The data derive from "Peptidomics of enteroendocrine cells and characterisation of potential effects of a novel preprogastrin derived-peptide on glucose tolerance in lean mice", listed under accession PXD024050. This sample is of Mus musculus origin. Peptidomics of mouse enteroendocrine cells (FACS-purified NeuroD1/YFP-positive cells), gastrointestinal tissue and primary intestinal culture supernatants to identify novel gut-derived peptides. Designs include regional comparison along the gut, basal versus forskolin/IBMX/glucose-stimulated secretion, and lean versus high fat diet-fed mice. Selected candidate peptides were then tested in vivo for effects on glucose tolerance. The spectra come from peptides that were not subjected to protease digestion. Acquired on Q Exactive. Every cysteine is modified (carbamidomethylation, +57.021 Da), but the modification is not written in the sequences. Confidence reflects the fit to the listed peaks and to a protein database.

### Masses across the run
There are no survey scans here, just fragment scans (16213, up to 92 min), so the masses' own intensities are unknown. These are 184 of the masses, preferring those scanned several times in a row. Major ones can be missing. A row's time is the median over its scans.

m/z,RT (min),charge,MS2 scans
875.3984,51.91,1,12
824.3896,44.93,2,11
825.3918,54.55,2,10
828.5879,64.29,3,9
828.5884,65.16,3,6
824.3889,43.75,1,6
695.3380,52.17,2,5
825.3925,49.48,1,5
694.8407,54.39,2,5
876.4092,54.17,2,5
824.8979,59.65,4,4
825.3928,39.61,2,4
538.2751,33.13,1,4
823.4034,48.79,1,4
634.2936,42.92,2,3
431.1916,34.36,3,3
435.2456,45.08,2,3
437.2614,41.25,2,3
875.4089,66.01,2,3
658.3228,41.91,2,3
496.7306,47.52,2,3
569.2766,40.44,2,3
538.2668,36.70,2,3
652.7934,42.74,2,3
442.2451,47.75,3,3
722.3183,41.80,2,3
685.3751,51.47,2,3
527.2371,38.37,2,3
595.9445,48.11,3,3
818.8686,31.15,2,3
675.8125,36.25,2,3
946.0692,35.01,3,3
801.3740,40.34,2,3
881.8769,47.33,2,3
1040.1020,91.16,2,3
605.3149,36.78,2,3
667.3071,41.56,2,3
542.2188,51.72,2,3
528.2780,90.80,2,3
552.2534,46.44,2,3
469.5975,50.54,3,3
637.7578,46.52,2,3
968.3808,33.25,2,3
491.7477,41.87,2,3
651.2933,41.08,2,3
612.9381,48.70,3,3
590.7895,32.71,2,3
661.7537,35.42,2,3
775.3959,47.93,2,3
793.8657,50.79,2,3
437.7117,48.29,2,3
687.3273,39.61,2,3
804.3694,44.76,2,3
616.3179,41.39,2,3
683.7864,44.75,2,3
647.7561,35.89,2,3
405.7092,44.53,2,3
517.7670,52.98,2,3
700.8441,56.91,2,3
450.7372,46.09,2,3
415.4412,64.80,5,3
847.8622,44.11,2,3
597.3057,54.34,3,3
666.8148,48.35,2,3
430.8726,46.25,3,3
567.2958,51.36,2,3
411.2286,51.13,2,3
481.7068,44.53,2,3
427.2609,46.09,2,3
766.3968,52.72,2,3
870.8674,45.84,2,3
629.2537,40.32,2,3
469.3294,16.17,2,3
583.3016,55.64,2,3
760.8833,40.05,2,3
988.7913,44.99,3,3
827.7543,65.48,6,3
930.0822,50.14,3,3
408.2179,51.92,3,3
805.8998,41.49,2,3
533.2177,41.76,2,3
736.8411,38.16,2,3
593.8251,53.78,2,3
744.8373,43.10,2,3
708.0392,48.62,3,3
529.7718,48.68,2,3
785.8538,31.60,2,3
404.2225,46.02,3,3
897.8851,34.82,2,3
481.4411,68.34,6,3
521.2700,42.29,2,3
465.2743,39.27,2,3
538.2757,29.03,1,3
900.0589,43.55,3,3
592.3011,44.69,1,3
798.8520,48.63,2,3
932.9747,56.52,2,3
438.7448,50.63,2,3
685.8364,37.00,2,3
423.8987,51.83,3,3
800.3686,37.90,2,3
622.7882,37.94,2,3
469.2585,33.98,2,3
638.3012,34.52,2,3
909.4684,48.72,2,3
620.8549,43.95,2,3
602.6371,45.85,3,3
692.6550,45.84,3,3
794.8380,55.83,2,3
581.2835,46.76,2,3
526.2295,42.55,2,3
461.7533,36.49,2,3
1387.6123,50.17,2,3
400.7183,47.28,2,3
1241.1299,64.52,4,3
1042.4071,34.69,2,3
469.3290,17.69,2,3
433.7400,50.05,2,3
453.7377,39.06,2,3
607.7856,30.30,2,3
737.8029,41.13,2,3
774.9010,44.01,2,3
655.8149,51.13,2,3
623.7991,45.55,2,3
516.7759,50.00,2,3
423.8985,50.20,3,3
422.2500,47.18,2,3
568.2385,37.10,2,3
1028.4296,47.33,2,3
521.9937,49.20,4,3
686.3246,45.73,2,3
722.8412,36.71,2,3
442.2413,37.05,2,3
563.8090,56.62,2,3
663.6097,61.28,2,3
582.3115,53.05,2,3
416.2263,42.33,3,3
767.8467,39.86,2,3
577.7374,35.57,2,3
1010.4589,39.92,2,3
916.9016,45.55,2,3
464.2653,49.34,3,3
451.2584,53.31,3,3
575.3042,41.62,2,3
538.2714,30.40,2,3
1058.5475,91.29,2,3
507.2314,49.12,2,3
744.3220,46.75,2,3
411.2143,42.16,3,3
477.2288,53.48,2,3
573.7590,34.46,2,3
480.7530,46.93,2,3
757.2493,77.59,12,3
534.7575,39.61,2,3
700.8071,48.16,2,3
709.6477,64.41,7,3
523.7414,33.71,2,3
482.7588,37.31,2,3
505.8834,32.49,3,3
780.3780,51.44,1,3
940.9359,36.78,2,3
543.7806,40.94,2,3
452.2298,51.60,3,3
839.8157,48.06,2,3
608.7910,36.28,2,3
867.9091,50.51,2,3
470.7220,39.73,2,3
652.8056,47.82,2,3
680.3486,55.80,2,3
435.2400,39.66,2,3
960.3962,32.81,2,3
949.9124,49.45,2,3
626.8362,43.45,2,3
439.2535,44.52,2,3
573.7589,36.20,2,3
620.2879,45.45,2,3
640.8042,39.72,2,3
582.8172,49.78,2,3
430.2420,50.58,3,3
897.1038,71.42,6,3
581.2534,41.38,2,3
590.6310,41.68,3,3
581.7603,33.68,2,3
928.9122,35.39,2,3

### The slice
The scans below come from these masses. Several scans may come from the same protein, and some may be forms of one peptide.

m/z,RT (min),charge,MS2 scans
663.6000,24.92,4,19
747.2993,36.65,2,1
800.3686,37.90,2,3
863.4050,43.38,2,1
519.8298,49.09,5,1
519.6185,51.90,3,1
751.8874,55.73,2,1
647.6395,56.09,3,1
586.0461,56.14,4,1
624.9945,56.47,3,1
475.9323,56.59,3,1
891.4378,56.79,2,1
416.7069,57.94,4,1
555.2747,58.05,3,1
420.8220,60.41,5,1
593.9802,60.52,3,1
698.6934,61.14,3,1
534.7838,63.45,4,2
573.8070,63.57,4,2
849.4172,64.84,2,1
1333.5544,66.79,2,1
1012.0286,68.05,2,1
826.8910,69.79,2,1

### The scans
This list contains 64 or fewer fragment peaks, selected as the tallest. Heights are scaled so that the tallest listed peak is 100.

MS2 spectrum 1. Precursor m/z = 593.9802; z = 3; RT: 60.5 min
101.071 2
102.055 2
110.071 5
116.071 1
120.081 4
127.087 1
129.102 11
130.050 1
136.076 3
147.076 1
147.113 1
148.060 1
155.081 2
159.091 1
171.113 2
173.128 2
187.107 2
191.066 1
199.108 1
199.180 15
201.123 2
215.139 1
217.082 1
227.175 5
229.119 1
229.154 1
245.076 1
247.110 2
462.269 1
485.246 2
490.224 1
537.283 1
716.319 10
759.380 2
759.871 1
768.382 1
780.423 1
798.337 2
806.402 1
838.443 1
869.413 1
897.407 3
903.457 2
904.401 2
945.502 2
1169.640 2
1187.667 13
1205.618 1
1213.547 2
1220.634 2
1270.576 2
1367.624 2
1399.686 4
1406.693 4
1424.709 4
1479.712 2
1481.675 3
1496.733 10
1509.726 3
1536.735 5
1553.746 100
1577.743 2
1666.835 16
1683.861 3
What it could be:
  LLGPPRELSTPERGEE	high, 99%
Ions assigned: 148.060 is y_1+ | 490.224 is y_4+ | 716.319 is y_6+ | 904.401 is y_8+ | 1399.686 is y_12+ | 1496.733 is y_13+ | 1553.746 is y_14+ | 1666.835 is y_15+ | 227.175 is b_2+ | 130.050 is y_1-H2O+ | 1479.712 is y_13-NH3+ | 1536.735 is y_14-NH3+ | 199.180 is a_2+ | 127.087 is GP-CO internal | 155.081 is GP internal | 171.113 is LG internal | 173.128 is LS-CO internal | 199.108 is TP internal | 201.123 is LS internal | 102.055 is imm. E

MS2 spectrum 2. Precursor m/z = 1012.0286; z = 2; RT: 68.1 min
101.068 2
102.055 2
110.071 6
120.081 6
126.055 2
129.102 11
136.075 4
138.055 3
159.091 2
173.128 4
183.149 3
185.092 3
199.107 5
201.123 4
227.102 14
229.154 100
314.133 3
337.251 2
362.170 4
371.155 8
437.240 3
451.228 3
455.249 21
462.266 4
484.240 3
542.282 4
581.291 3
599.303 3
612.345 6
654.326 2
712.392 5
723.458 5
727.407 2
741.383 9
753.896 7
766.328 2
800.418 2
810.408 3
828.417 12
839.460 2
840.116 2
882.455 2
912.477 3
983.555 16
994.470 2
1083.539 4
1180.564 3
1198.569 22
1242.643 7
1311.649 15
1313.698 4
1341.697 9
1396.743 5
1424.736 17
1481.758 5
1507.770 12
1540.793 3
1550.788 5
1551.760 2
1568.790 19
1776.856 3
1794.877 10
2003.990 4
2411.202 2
What it could be:
  RIQVDESPSADLLGSPEPL	fairly high, 90%
Ions assigned: 229.154 is y_2+ | 455.249 is y_4+ | 542.282 is y_5+ | 599.303 is y_6+ | 712.392 is y_7+ | 612.345 is b_5+ | 741.383 is b_6+ | 828.417 is b_7+ | 1083.539 is b_10+ | 1198.569 is b_11+ | 1311.649 is b_12+ | 1424.736 is b_13+ | 1481.758 is b_14+ | 1568.790 is b_15+ | 1794.877 is b_17+ | 437.240 is y_4-H2O+ | 581.291 is y_6-H2O+ | 810.408 is b_7-H2O+ | 1180.564 is b_11-H2O+ | 1550.788 is b_15-H2O+ | 1551.760 is b_15-NH3+ | 1776.856 is b_17-H2O+ | 1396.743 is a_13+ | 1540.793 is a_15+ | 185.092 is SP internal | 199.107 is PE-CO internal | 227.102 is PE internal | 314.133 is ESP internal | 371.155 is PSAD internal | 484.240 is PSADL internal | 102.055 is imm. E

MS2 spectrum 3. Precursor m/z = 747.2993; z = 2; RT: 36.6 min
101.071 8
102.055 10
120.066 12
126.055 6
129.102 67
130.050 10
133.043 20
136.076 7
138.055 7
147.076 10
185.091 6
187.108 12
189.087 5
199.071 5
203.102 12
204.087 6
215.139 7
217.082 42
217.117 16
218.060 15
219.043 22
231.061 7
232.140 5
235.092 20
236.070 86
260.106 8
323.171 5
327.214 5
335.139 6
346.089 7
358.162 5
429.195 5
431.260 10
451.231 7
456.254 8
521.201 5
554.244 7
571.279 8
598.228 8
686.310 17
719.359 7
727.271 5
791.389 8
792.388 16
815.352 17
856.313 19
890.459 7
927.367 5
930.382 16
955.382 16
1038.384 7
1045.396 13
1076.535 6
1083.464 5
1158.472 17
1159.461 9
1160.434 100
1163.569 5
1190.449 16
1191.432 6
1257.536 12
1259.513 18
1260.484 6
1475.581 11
What it could be:
  RVAEDDEDDDVDT	high, 99%
Ions assigned: 120.066 is y_1+ | 235.092 is y_2+ | 327.214 is b_3+ | 456.254 is b_4+ | 571.279 is b_5+ | 686.310 is b_6+ | 815.352 is b_7+ | 930.382 is b_8+ | 1160.434 is b_10+ | 102.055 is y_1-H2O+ | 217.082 is y_2-H2O+ | 346.089 is DDD internal

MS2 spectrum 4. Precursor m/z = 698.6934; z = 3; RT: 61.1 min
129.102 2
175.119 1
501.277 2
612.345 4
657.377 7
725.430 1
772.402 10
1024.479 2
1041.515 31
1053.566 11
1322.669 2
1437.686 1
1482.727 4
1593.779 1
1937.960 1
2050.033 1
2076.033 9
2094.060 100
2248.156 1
What it could be:
  RVLQDLVNDGPDDRPAGTR	fairly high, 90%
Ions assigned: 175.119 is y_1+ | 501.277 is y_5+ | 657.377 is y_6+ | 772.402 is y_7+ | 1482.727 is y_14+ | 1937.960 is y_18+ | 612.345 is b_5+ | 725.430 is b_6+ | 1053.566 is b_9+ | 1322.669 is b_12+ | 1437.686 is b_13+ | 1024.479 is y_10-NH3+ | 2094.060 is p+

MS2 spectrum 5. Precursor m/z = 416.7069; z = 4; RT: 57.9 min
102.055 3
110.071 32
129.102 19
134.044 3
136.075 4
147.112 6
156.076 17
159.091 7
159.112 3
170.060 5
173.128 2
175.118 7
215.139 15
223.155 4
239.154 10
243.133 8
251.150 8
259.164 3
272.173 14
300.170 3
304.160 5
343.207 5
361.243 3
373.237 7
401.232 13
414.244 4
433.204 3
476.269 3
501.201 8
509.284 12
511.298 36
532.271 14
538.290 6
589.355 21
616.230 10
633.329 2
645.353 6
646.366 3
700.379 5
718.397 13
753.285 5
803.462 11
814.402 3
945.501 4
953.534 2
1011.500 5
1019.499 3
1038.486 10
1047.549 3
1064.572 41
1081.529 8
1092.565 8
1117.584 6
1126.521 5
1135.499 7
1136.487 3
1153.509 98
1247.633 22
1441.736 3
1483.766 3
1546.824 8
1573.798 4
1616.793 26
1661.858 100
What it could be:
  RMLHDNRDDPAAPR	high, 99%
Ions assigned: 175.118 is y_1+ | 272.173 is y_2+ | 343.207 is y_3+ | 414.244 is y_4+ | 511.298 is y_5+ | 1011.500 is y_9+ | 1126.521 is y_10+ | 401.232 is b_3+ | 538.290 is b_4+ | 1038.486 is b_8+ | 1153.509 is b_9+ | 1135.499 is b_9-H2O+ | 1136.487 is b_9-NH3+ | 373.237 is a_3+ | 501.201 is DNRD internal | 110.071 is imm. H

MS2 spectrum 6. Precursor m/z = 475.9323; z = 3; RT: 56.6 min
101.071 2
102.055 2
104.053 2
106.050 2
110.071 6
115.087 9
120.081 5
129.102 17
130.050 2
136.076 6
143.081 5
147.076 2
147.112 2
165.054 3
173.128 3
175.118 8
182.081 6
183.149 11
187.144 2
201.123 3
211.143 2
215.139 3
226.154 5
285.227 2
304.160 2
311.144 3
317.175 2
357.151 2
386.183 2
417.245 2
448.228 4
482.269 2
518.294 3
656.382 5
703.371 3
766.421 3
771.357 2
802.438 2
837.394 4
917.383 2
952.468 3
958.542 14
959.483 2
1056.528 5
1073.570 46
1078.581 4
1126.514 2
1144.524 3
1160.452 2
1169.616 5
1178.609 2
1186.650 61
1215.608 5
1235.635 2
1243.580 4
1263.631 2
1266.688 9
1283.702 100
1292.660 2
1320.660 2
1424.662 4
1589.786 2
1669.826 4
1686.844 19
What it could be:
  AAPIDRVGQTIER	high, 99%
Ions assigned: 175.118 is y_1+ | 304.160 is y_2+ | 417.245 is y_3+ | 518.294 is y_4+ | 703.371 is y_6+ | 802.438 is y_7+ | 958.542 is y_8+ | 1073.570 is y_9+ | 1186.650 is y_10+ | 1283.702 is y_11+ | 143.081 is b_2+ | 1056.528 is y_9-NH3+ | 1169.616 is y_10-NH3+ | 1266.688 is y_11-NH3+ | 115.087 is a_2+ | 183.149 is PI-CO internal | 187.144 is TI-CO internal | 211.143 is PI internal | 215.139 is TI internal | 482.269 is PIDR internal | 101.071 is imm. Q | 102.055 is imm. E

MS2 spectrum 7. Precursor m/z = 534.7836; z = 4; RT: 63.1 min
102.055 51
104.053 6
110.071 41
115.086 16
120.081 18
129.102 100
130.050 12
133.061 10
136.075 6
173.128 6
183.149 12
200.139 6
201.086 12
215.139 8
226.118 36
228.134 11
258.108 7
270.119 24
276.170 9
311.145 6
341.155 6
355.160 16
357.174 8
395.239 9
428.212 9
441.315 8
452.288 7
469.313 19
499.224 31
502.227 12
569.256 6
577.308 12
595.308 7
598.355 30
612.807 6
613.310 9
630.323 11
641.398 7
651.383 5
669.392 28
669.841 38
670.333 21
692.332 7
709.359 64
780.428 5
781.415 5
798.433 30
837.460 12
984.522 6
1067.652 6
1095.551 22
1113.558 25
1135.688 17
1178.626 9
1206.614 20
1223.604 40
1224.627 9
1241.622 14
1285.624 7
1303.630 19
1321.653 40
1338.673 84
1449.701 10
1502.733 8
What it could be:
  KINLEAEPQEFKPIGTAHN	high, 99%
Ions assigned: 133.061 is y_1+ | 270.119 is y_2+ | 341.155 is y_3+ | 499.224 is y_5+ | 709.359 is y_7+ | 837.460 is y_8+ | 984.522 is y_9+ | 1113.558 is y_10+ | 1241.622 is y_11+ | 1338.673 is y_12+ | 669.841 is y_12++ | 469.313 is b_4+ | 598.355 is b_5+ | 669.392 is b_6+ | 798.433 is b_7+ | 692.332 is y_7-NH3+ | 1095.551 is y_10-H2O+ | 1223.604 is y_11-H2O+ | 612.807 is y_11-NH3++ | 1321.653 is y_12-NH3+ | 1449.701 is y_13-H2O+ | 452.288 is b_4-NH3+ | 651.383 is b_6-H2O+ | 780.428 is b_7-H2O+ | 781.415 is b_7-NH3+ | 441.315 is a_4+ | 641.398 is a_6+ | 200.139 is IN-CO internal | 201.086 is EA internal | 226.118 is PQ internal | 228.134 is IN internal | 258.108 is QE internal | 276.170 is FK internal | 355.160 is EPQ internal | 357.174 is NLE internal | 428.212 is NLEA internal | 502.227 is PQEF internal | 577.308 is PIGTAH internal | 630.323 is PQEFK internal | 102.055 is imm. E | 110.071 is imm. H | 120.081 is imm. F | 613.310 is y_11-NH3++ isotope

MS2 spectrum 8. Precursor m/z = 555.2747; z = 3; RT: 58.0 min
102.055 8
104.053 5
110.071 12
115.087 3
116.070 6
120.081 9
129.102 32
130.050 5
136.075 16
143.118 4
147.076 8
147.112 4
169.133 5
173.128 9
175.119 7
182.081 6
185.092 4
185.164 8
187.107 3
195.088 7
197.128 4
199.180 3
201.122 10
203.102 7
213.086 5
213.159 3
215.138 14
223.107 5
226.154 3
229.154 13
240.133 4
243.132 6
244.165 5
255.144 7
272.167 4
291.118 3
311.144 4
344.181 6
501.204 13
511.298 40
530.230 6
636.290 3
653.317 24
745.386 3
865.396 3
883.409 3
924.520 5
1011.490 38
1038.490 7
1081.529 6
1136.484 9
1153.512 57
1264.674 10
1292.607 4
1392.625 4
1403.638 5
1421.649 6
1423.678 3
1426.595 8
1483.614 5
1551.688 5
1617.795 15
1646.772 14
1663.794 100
The same neutral mass as scan 5, at another charge and at about the same time. The peaks in common include that scan's b_8+, b_9+, y_1+, y_2+, y_5+ and y_9+.
What it could be:
  RMLHDNRDDPAAPR	fairly high, 90%
Ions assigned: 175.119 is y_1+ | 272.167 is y_2+ | 511.298 is y_5+ | 1011.490 is y_9+ | 201.122 is b_3++ | 653.317 is b_5+ | 1038.490 is b_8+ | 1153.512 is b_9+ | 1392.625 is b_12+ | 255.144 is y_2-NH3+ | 636.290 is b_5-NH3+ | 1136.484 is b_9-NH3+ | 1663.794 is p+ | 240.133 is PAA internal | 501.204 is DNRD internal | 104.053 is imm. M | 110.071 is imm. H

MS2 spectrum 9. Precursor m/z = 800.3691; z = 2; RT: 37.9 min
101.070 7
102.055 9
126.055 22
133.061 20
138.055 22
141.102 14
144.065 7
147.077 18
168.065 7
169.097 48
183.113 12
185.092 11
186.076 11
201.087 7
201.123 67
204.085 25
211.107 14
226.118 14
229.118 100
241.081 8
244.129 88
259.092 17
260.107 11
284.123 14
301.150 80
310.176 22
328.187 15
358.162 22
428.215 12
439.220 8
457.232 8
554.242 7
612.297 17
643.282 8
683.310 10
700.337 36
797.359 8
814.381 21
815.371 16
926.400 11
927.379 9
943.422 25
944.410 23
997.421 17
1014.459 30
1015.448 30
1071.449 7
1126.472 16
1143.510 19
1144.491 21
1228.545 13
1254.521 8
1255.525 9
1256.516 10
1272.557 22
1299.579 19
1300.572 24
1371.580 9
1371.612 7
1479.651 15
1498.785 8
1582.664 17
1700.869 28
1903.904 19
What it could be:
  EVVEEAENGRDAPAN	high, 99%
Ions assigned: 133.061 is y_1+ | 301.150 is y_3+ | 700.337 is y_7+ | 814.381 is y_8+ | 943.422 is y_9+ | 1014.459 is y_10+ | 1143.510 is y_11+ | 1371.612 is y_13+ | 229.118 is b_2+ | 328.187 is b_3+ | 457.232 is b_4+ | 1228.545 is b_11+ | 1299.579 is b_12+ | 284.123 is y_3-NH3+ | 683.310 is y_7-NH3+ | 797.359 is y_8-NH3+ | 926.400 is y_9-NH3+ | 1126.472 is y_11-NH3+ | 1255.525 is y_12-NH3+ | 211.107 is b_2-H2O+ | 310.176 is b_3-H2O+ | 439.220 is b_4-H2O+ | 102.055 is a_1+ | 201.123 is a_2+ | 141.102 is AP-CO internal | 169.097 is AP internal | 201.087 is EA internal | 241.081 is EE-H2O internal | 259.092 is EE internal | 358.162 is VEE internal | 1300.572 is b_12+ isotope

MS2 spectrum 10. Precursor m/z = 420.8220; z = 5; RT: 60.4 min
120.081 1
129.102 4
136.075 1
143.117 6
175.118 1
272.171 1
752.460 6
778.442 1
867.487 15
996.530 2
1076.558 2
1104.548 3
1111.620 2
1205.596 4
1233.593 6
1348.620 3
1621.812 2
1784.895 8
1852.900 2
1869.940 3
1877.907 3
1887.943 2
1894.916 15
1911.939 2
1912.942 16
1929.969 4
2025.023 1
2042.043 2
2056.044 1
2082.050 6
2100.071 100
What it could be:
  GLQYRGRGSEEDRAPRPR	fairly high, 90%
Ions assigned: 175.118 is y_1+ | 272.171 is y_2+ | 752.460 is y_6+ | 867.487 is y_7+ | 996.530 is y_8+ | 1929.969 is y_16+ | 1104.548 is b_10+ | 1233.593 is b_11+ | 1348.620 is b_12+ | 1621.812 is y_14-NH3+ | 1784.895 is y_15-NH3+ | 1912.942 is y_16-NH3+ | 143.117 is a_2+ | 1076.558 is a_10+ | 1205.596 is a_11+ | 2100.071 is p+ | 136.075 is imm. Y

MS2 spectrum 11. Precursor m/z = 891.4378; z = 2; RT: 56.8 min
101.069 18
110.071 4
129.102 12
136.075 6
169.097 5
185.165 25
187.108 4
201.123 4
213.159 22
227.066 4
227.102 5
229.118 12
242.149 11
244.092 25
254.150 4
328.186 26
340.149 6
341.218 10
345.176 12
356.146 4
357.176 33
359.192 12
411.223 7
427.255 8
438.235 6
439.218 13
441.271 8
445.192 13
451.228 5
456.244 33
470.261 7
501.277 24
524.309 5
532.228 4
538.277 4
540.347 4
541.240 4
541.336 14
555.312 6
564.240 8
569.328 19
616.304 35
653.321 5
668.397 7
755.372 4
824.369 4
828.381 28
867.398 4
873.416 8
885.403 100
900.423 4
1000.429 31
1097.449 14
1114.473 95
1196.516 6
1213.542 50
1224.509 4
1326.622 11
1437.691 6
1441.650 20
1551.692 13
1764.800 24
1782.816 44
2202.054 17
What it could be:
  VLQDLVNDGPDDRPAGT	high, 99%
Ions assigned: 345.176 is y_4+ | 501.277 is y_5+ | 616.304 is y_6+ | 828.381 is y_8+ | 885.403 is y_9+ | 1000.429 is y_10+ | 1114.473 is y_11+ | 1213.542 is y_12+ | 1326.622 is y_13+ | 1441.650 is y_14+ | 213.159 is b_2+ | 341.218 is b_3+ | 456.244 is b_4+ | 569.328 is b_5+ | 668.397 is b_6+ | 1437.691 is b_13+ | 867.398 is y_9-H2O+ | 1097.449 is y_11-NH3+ | 1196.516 is y_12-NH3+ | 1551.692 is y_15-H2O+ | 438.235 is b_4-H2O+ | 439.218 is b_4-NH3+ | 185.165 is a_2+ | 541.336 is a_5+ | 169.097 is PA internal | 201.123 is DL-CO internal | 229.118 is DL internal | 242.149 is LQ internal | 244.092 is QD internal | 328.186 is DLV internal | 357.176 is LQD internal | 470.261 is LQDL internal

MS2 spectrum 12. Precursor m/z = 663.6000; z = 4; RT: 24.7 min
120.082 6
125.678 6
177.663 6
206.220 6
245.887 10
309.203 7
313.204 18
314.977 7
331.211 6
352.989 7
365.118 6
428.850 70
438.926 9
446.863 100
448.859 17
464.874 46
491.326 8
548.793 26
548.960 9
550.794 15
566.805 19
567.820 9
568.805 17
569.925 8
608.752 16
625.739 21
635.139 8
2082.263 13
What it could be: none found

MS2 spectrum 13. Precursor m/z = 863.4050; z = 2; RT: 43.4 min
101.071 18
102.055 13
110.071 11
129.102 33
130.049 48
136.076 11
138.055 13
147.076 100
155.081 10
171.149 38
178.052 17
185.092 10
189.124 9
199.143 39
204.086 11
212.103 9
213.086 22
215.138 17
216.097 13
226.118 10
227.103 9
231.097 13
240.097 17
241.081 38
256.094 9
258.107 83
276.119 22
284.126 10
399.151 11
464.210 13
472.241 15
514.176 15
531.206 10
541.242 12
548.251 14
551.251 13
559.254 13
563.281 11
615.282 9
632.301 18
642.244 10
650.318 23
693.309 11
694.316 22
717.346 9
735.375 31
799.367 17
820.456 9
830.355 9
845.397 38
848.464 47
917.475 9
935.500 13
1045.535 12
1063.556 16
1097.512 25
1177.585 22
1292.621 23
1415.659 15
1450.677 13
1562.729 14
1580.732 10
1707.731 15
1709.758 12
What it could be:
  VVVGEHNLSQNDGTEQ	high, 99%
Ions assigned: 147.076 is y_1+ | 276.119 is y_2+ | 199.143 is b_2+ | 735.375 is b_7+ | 848.464 is b_8+ | 935.500 is b_9+ | 1063.556 is b_10+ | 1177.585 is b_11+ | 1292.621 is b_12+ | 1450.677 is b_14+ | 130.049 is y_1-NH3+ | 258.107 is y_2-H2O+ | 531.206 is y_5-H2O+ | 917.475 is b_9-H2O+ | 1045.535 is b_10-H2O+ | 717.346 is b_14-NH3++ | 1562.729 is b_15-NH3+ | 171.149 is a_2+ | 213.086 is TE-H2O internal | 216.097 is SQ internal | 231.097 is TE internal | 101.071 is imm. Q | 102.055 is imm. E | 110.071 is imm. H

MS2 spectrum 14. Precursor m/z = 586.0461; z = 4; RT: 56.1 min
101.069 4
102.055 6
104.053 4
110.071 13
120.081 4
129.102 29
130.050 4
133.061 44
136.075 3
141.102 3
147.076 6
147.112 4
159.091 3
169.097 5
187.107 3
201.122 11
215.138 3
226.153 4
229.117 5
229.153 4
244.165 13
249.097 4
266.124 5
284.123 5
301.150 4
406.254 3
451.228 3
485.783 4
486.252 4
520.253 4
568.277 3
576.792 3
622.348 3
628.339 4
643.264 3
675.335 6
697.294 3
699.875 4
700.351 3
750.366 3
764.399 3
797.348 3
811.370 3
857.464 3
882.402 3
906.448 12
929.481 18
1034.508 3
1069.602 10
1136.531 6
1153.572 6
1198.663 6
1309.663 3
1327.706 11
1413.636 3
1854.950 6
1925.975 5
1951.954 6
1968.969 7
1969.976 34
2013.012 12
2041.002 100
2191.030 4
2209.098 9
Relative to scan 9, the neutral mass is about 741.43 Da heavier. Recurring here: scan 9's y_1+ and y_3+. Moved by the same mass: that scan's b_4+ to 1198.663 (b_10+ here), b_11+ to 1969.976 (b_17+ here), b_12+ to 2041.002 (b_18+ here).
What it could be:
  DLKEKKEVVEEAENGRDAPAN	high, 99%
Ions assigned: 133.061 is y_1+ | 301.150 is y_3+ | 229.117 is b_2+ | 486.252 is b_4+ | 485.783 is b_8++ | 1198.663 is b_10+ | 1327.706 is b_11+ | 699.875 is b_12++ | 764.399 is b_13++ | 1854.950 is b_16+ | 1969.976 is b_17+ | 2041.002 is b_18+ | 2209.098 is b_20+ | 284.123 is y_3-NH3+ | 797.348 is y_8-NH3+ | 1951.954 is b_17-H2O+ | 201.122 is a_2+ | 2013.012 is a_18+ | 141.102 is AP-CO internal | 169.097 is AP internal | 102.055 is imm. E

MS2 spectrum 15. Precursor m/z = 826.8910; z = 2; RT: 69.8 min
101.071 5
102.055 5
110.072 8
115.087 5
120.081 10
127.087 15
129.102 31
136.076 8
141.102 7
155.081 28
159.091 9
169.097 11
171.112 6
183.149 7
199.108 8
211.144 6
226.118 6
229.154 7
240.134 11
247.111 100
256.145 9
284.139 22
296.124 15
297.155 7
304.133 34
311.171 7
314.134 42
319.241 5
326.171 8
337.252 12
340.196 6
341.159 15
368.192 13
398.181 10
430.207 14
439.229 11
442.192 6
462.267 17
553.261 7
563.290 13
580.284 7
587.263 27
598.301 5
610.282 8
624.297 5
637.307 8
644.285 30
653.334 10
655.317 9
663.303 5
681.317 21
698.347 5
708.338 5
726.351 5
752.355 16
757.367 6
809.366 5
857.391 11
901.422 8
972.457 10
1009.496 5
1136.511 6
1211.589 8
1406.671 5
What it could be:
  GAPTDPAAAGSLGPWGPM	high, 99%
Ions assigned: 247.111 is y_2+ | 304.133 is y_3+ | 587.263 is y_5+ | 644.285 is y_6+ | 757.367 is y_7+ | 901.422 is y_9+ | 972.457 is y_10+ | 1211.589 is y_13+ | 226.118 is b_3+ | 442.192 is b_5+ | 610.282 is b_7+ | 681.317 is b_8+ | 752.355 is b_9+ | 1009.496 is b_12+ | 1406.671 is b_16+ | 663.303 is b_8-H2O+ | 101.071 is a_2+ | 240.134 is PAA internal | 296.124 is PTD-H2O internal | 311.171 is PAAA internal | 314.134 is PTD internal | 341.159 is GPW internal | 368.192 is PAAAG internal | 398.181 is GPWG internal | 553.261 is PTDPAA internal | 159.091 is imm. W

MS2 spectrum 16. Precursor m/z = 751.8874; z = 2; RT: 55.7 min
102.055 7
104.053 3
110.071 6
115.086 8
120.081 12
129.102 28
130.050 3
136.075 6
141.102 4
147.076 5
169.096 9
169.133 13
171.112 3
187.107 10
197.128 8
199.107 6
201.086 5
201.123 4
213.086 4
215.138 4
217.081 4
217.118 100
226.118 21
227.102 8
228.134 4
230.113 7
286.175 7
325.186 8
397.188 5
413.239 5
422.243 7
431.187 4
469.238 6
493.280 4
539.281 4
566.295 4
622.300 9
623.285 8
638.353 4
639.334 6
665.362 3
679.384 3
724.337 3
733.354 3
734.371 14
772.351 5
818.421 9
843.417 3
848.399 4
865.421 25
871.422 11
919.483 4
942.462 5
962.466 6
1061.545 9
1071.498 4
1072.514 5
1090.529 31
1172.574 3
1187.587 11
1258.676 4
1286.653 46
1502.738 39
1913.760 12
What it could be:
  GGKPEPPAMPQPVPT	high, 99%
Ions assigned: 217.118 is y_2+ | 413.239 is y_4+ | 638.353 is y_6+ | 469.238 is b_5+ | 566.295 is b_6+ | 734.371 is b_8+ | 865.421 is b_9+ | 962.466 is b_10+ | 1090.529 is b_11+ | 1187.587 is b_12+ | 1286.653 is b_13+ | 102.055 is y_1-H2O+ | 199.107 is y_2-H2O+ | 919.483 is y_9-H2O+ | 226.118 is b_3-NH3+ | 848.399 is b_9-NH3+ | 1072.514 is b_11-H2O+ | 141.102 is PA-CO internal | 169.096 is PA internal | 169.133 is PV-CO internal | 197.128 is PV internal | 227.102 is PE internal | 325.186 is QPV internal | 397.188 is PPAM internal | 622.300 is PPAMPQ internal | 623.285 is PEPPAM internal | 104.053 is imm. M

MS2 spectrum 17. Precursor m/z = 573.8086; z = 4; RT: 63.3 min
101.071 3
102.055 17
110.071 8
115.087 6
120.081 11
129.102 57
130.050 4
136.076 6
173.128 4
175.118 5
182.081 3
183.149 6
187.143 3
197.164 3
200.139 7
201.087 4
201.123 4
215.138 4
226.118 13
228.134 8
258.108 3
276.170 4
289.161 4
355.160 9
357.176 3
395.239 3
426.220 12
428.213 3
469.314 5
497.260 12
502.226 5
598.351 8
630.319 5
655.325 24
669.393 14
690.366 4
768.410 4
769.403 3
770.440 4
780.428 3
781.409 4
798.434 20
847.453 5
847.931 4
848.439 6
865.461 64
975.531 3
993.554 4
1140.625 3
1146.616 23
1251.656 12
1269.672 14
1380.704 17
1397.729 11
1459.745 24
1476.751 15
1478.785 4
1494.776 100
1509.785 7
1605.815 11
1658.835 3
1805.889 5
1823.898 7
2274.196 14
Against scan 7, the neutral mass is about 156.10 Da heavier. Recurring here: scan 7's b_4+, b_5+, b_6+ and b_7+. Shifted by that mass: that scan's y_1+ to 289.161 (y_2+ here), y_2+ to 426.220 (y_3+ here), y_3+ to 497.260 (y_4+ here), y_5+ to 655.325 (y_6+ here), y_7+ to 865.461 (y_8+ here).
What it could be:
  KINLEAEPQEFKPIGTAHNR	high, 99%
Ions assigned: 175.118 is y_1+ | 289.161 is y_2+ | 426.220 is y_3+ | 497.260 is y_4+ | 655.325 is y_6+ | 768.410 is y_7+ | 865.461 is y_8+ | 993.554 is y_9+ | 1140.625 is y_10+ | 1269.672 is y_11+ | 1397.729 is y_12+ | 1494.776 is y_13+ | 847.931 is y_15++ | 1823.898 is y_16+ | 469.314 is b_4+ | 598.351 is b_5+ | 669.393 is b_6+ | 798.434 is b_7+ | 847.453 is y_8-H2O+ | 848.439 is y_8-NH3+ | 1251.656 is y_11-H2O+ | 1380.704 is y_12-NH3+ | 690.366 is y_12-H2O++ | 1605.815 is y_14-H2O+ | 1805.889 is y_16-H2O+ | 780.428 is b_7-H2O+ | 781.409 is b_7-NH3+ | 770.440 is a_7+ | 200.139 is IN-CO internal | 201.087 is EA internal | 226.118 is PQ internal | 228.134 is IN internal | 258.108 is QE internal | 276.170 is FK internal | 355.160 is EPQ internal | 357.176 is NLE internal | 428.213 is NLEA internal | 502.226 is PQEF internal | 630.319 is PQEFK internal | 101.071 is imm. Q | 102.055 is imm. E | 110.071 is imm. H | 120.081 is imm. F

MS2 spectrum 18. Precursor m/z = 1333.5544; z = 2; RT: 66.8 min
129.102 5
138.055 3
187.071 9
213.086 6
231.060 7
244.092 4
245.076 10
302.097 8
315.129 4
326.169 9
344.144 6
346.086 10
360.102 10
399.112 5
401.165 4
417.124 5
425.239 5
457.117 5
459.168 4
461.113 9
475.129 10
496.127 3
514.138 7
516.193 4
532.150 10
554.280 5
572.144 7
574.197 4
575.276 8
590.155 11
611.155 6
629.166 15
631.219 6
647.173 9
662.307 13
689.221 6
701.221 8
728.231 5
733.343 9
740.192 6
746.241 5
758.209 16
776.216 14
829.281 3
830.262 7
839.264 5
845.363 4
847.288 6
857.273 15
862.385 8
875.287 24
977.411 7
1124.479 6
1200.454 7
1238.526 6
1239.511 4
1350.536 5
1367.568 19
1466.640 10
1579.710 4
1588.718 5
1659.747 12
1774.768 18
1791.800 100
What it could be:
  GEDDDDEVPDLVENFDEASKNEAN	fairly high, 90%
Ions assigned: 575.276 is y_5+ | 662.307 is y_6+ | 733.343 is y_7+ | 862.385 is y_8+ | 977.411 is y_9+ | 1124.479 is y_10+ | 1238.526 is y_11+ | 1367.568 is y_12+ | 1466.640 is y_13+ | 1579.710 is y_14+ | 1791.800 is y_16+ | 187.071 is b_2+ | 302.097 is b_3+ | 417.124 is b_4+ | 532.150 is b_5+ | 647.173 is b_6+ | 776.216 is b_7+ | 875.287 is b_8+ | 1200.454 is b_11+ | 315.129 is y_3-H2O+ | 845.363 is y_8-NH3+ | 1350.536 is y_12-NH3+ | 1774.768 is y_16-NH3+ | 399.112 is b_4-H2O+ | 514.138 is b_5-H2O+ | 629.166 is b_6-H2O+ | 758.209 is b_7-H2O+ | 857.273 is b_8-H2O+ | 847.288 is a_8+ | 213.086 is PD internal | 231.060 is DD internal | 244.092 is EN internal | 245.076 is ED internal | 326.169 is EVP internal | 344.144 is DEV internal | 346.086 is DDD internal | 360.102 is EDD internal | 425.239 is VPDL internal | 459.168 is DDEV internal | 461.113 is DDDD internal | 475.129 is EDDD internal | 554.280 is PDLVE internal

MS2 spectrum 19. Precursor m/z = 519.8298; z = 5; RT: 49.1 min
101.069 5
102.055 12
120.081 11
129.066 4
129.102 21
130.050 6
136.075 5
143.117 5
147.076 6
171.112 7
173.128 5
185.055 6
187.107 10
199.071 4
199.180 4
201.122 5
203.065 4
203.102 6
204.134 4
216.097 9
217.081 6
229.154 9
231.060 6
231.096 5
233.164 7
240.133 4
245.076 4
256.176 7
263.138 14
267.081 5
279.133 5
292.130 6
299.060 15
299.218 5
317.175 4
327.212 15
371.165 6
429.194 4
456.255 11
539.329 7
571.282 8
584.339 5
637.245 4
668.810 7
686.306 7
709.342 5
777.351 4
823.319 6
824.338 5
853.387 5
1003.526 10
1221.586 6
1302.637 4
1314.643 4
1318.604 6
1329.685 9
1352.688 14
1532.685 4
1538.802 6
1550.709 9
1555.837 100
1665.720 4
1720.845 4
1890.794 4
Compared with scan 3, this peptide measures about 1101.53 Da heavier. The peaks in common include scan 3's b_3+, b_4+, b_5+ and b_6+. Shifted by that mass: scan 3's y_1+ to 1221.586 (y_10+ here).
What it could be:
  RVAEDDEDDDVDTKKQKTEEDD	fairly high, 90%
Ions assigned: 1221.586 is y_10+ | 668.810 is y_11++ | 1550.709 is y_13+ | 1665.720 is y_14+ | 256.176 is b_2+ | 327.212 is b_3+ | 456.255 is b_4+ | 571.282 is b_5+ | 686.306 is b_6+ | 231.060 is y_2-H2O+ | 1318.604 is y_11-H2O+ | 709.342 is y_12-H2O++ | 1532.685 is y_13-H2O+ | 120.081 is b_2-NH3++ | 299.218 is a_3+ | 101.069 is imm. Q | 102.055 is imm. E

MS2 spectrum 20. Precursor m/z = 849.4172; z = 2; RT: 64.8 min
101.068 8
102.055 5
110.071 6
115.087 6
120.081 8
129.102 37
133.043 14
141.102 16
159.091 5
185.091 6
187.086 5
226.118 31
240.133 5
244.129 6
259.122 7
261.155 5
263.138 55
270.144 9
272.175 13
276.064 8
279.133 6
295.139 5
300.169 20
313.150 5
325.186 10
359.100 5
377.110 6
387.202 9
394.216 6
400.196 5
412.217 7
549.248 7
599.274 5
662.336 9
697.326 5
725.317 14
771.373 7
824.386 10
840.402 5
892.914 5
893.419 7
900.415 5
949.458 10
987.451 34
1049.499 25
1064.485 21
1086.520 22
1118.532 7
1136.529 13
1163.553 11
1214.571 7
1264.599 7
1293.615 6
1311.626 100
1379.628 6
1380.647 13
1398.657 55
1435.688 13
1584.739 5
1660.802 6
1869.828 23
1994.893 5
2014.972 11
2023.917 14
What it could be:
  LWSPQVSEDGKAHPF	high, 99%
Ions assigned: 263.138 is y_2+ | 400.196 is y_3+ | 771.373 is y_7+ | 900.415 is y_8+ | 987.451 is y_9+ | 1086.520 is y_10+ | 1214.571 is y_11+ | 1311.626 is y_12+ | 1398.657 is y_13+ | 1584.739 is y_14+ | 300.169 is b_2+ | 387.202 is b_3+ | 1435.688 is b_13+ | 599.274 is y_11-NH3++ | 1293.615 is y_12-H2O+ | 1380.647 is y_13-H2O+ | 272.175 is a_2+ | 840.402 is p-H2O++ | 185.091 is SP internal | 226.118 is PQ internal | 295.139 is SPQ-H2O internal | 313.150 is SPQ internal | 325.186 is PQV internal | 394.216 is GKAH internal | 412.217 is SPQV internal | 102.055 is imm. E | 110.071 is imm. H | 120.081 is imm. F | 159.091 is imm. W

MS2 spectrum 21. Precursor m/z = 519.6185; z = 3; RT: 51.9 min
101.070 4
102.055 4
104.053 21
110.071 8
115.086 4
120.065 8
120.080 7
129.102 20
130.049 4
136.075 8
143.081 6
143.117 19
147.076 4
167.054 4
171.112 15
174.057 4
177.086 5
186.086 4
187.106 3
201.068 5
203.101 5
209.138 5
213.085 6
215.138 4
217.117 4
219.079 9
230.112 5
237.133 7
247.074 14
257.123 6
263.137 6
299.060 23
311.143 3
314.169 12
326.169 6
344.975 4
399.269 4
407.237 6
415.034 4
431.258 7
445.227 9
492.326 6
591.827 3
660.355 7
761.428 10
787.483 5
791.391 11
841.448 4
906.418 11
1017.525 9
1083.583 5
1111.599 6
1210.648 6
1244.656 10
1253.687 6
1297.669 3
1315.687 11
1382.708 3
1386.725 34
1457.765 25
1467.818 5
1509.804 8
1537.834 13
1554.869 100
What it could be:
  VAAANIDDKRQVVSA	high, 99%
Ions assigned: 177.086 is y_2+ | 787.483 is y_7+ | 1017.525 is y_9+ | 1244.656 is y_11+ | 1315.687 is y_12+ | 1386.725 is y_13+ | 1457.765 is y_14+ | 171.112 is b_2+ | 1297.669 is y_12-H2O+ | 143.117 is a_2+ | 257.123 is AAN internal | 101.070 is imm. Q

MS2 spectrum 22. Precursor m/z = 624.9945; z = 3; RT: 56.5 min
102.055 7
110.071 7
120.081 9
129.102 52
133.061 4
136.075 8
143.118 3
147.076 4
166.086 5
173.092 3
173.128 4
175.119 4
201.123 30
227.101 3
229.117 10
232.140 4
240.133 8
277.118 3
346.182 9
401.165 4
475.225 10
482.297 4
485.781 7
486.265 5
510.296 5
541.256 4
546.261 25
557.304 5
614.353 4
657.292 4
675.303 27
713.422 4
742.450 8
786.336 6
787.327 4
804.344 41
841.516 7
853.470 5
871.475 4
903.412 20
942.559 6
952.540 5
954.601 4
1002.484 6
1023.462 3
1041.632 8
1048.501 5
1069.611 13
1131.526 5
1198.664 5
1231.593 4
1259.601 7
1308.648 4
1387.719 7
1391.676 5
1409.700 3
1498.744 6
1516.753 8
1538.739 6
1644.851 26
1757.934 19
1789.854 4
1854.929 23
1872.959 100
Against scan 14, the neutral mass is about 468.19 Da lighter. Shared peaks include scan 14's b_2+, b_8++ and b_10+.
What it could be:
  DLKEKKEVVEEAENGR	high, 99%
Ions assigned: 175.119 is y_1+ | 232.140 is y_2+ | 346.182 is y_3+ | 475.225 is y_4+ | 546.261 is y_5+ | 675.303 is y_6+ | 804.344 is y_7+ | 903.412 is y_8+ | 1002.484 is y_9+ | 1131.526 is y_10+ | 1387.719 is y_12+ | 1516.753 is y_13+ | 1644.851 is y_14+ | 1757.934 is y_15+ | 229.117 is b_2+ | 614.353 is b_5+ | 742.450 is b_6+ | 485.781 is b_8++ | 1069.611 is b_9+ | 1198.664 is b_10+ | 657.292 is y_6-H2O+ | 786.336 is y_7-H2O+ | 787.327 is y_7-NH3+ | 1498.744 is y_13-H2O+ | 853.470 is b_7-H2O+ | 952.540 is b_8-H2O+ | 201.123 is a_2+ | 1041.632 is a_9+ | 1872.959 is p+ | 102.055 is imm. E

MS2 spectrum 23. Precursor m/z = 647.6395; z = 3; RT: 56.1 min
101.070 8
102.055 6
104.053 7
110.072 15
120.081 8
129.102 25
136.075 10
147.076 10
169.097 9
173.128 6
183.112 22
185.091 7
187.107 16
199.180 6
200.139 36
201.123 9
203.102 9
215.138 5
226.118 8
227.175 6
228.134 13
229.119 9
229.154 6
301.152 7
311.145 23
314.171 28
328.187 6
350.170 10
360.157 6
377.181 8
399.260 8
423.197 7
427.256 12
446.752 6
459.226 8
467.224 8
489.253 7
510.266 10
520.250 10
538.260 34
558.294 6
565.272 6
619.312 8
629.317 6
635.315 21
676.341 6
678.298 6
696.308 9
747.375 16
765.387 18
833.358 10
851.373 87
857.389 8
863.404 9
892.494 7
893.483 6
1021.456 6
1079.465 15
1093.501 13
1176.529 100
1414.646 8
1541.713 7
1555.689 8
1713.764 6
What it could be:
  QVPSGPAGAPPMPGGPHSYH	low, 60%
  something unlisted	low, 40%
Ions assigned: 851.373 is y_8+ | 1079.465 is y_10+ | 1176.529 is y_11+ | 1713.764 is y_18+ | 857.389 is y_18++ | 228.134 is b_2+ | 765.387 is b_9+ | 833.358 is y_8-H2O+ | 619.312 is b_7-H2O+ | 676.341 is b_8-H2O+ | 747.375 is b_9-H2O+ | 101.070 is a_1+ | 200.139 is a_2+ | 169.097 is PA internal | 185.091 is PS internal | 226.118 is GPA internal | 467.224 is PSGPAG internal | 104.053 is imm. M | 110.072 is imm. H | 136.075 is imm. Y

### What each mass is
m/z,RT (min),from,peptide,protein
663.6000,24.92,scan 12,unassigned,-
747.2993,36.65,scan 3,RVAEDDEDDDVDT,Ptma
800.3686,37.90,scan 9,EVVEEAENGRDAPAN,Ptma
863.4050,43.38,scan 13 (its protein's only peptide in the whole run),VVVGEHNLSQNDGTEQ,Cela1 (rests on one peptide)
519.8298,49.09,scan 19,RVAEDDEDDDVDTKKQKTEEDD,Ptma
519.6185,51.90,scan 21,VAAANIDDKRQVVSA,Pdlim3
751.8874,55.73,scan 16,GGKPEPPAMPQPVPT,Rps3
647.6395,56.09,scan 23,QVPSGPAGAPPMPGGPHSYH (uncertain),"Mapk1ip1l, if the peptide is right"
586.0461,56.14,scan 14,DLKEKKEVVEEAENGRDAPAN,Ptma
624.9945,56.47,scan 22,DLKEKKEVVEEAENGR,Ptma
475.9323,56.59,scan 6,AAPIDRVGQTIER,Hnrnpm
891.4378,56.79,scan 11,VLQDLVNDGPDDRPAGT,Pdlim3
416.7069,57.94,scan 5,RMLHDNRDDPAAPR,Pdlim3
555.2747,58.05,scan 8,RMLHDNRDDPAAPR,Pdlim3
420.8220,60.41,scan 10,GLQYRGRGSEEDRAPRPR,Chgb
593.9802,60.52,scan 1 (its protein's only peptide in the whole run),LLGPPRELSTPERGEE,Tex264 (rests on one peptide)
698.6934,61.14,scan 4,RVLQDLVNDGPDDRPAGTR,Pdlim3
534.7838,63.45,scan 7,KINLEAEPQEFKPIGTAHN,Pdlim3
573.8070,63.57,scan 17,KINLEAEPQEFKPIGTAHNR,Pdlim3
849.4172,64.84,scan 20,LWSPQVSEDGKAHPF,Pdlim3
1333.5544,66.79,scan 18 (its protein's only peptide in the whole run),GEDDDDEVPDLVENFDEASKNEAN,Btf3 (rests on one peptide)
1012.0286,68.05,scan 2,RIQVDESPSADLLGSPEPL,Mavs
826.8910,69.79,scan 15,GAPTDPAAAGSLGPWGPM,Mapk1ip1l

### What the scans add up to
- Scans 3, 9, 14, 19 and 22: 5 peptides of Prothymosin alpha (Ptma, P26350). These scans cover residues 16-36 and 90-111 of its 111 residues.
- Scans 4, 5, 7, 8, 11, 17, 20 and 21: 7 peptides of PDZ and LIM domain protein 3 (Pdlim3, O70209). These scans cover residues 87-121, 127-141, 187-200 and 206-224 of its 316 residues.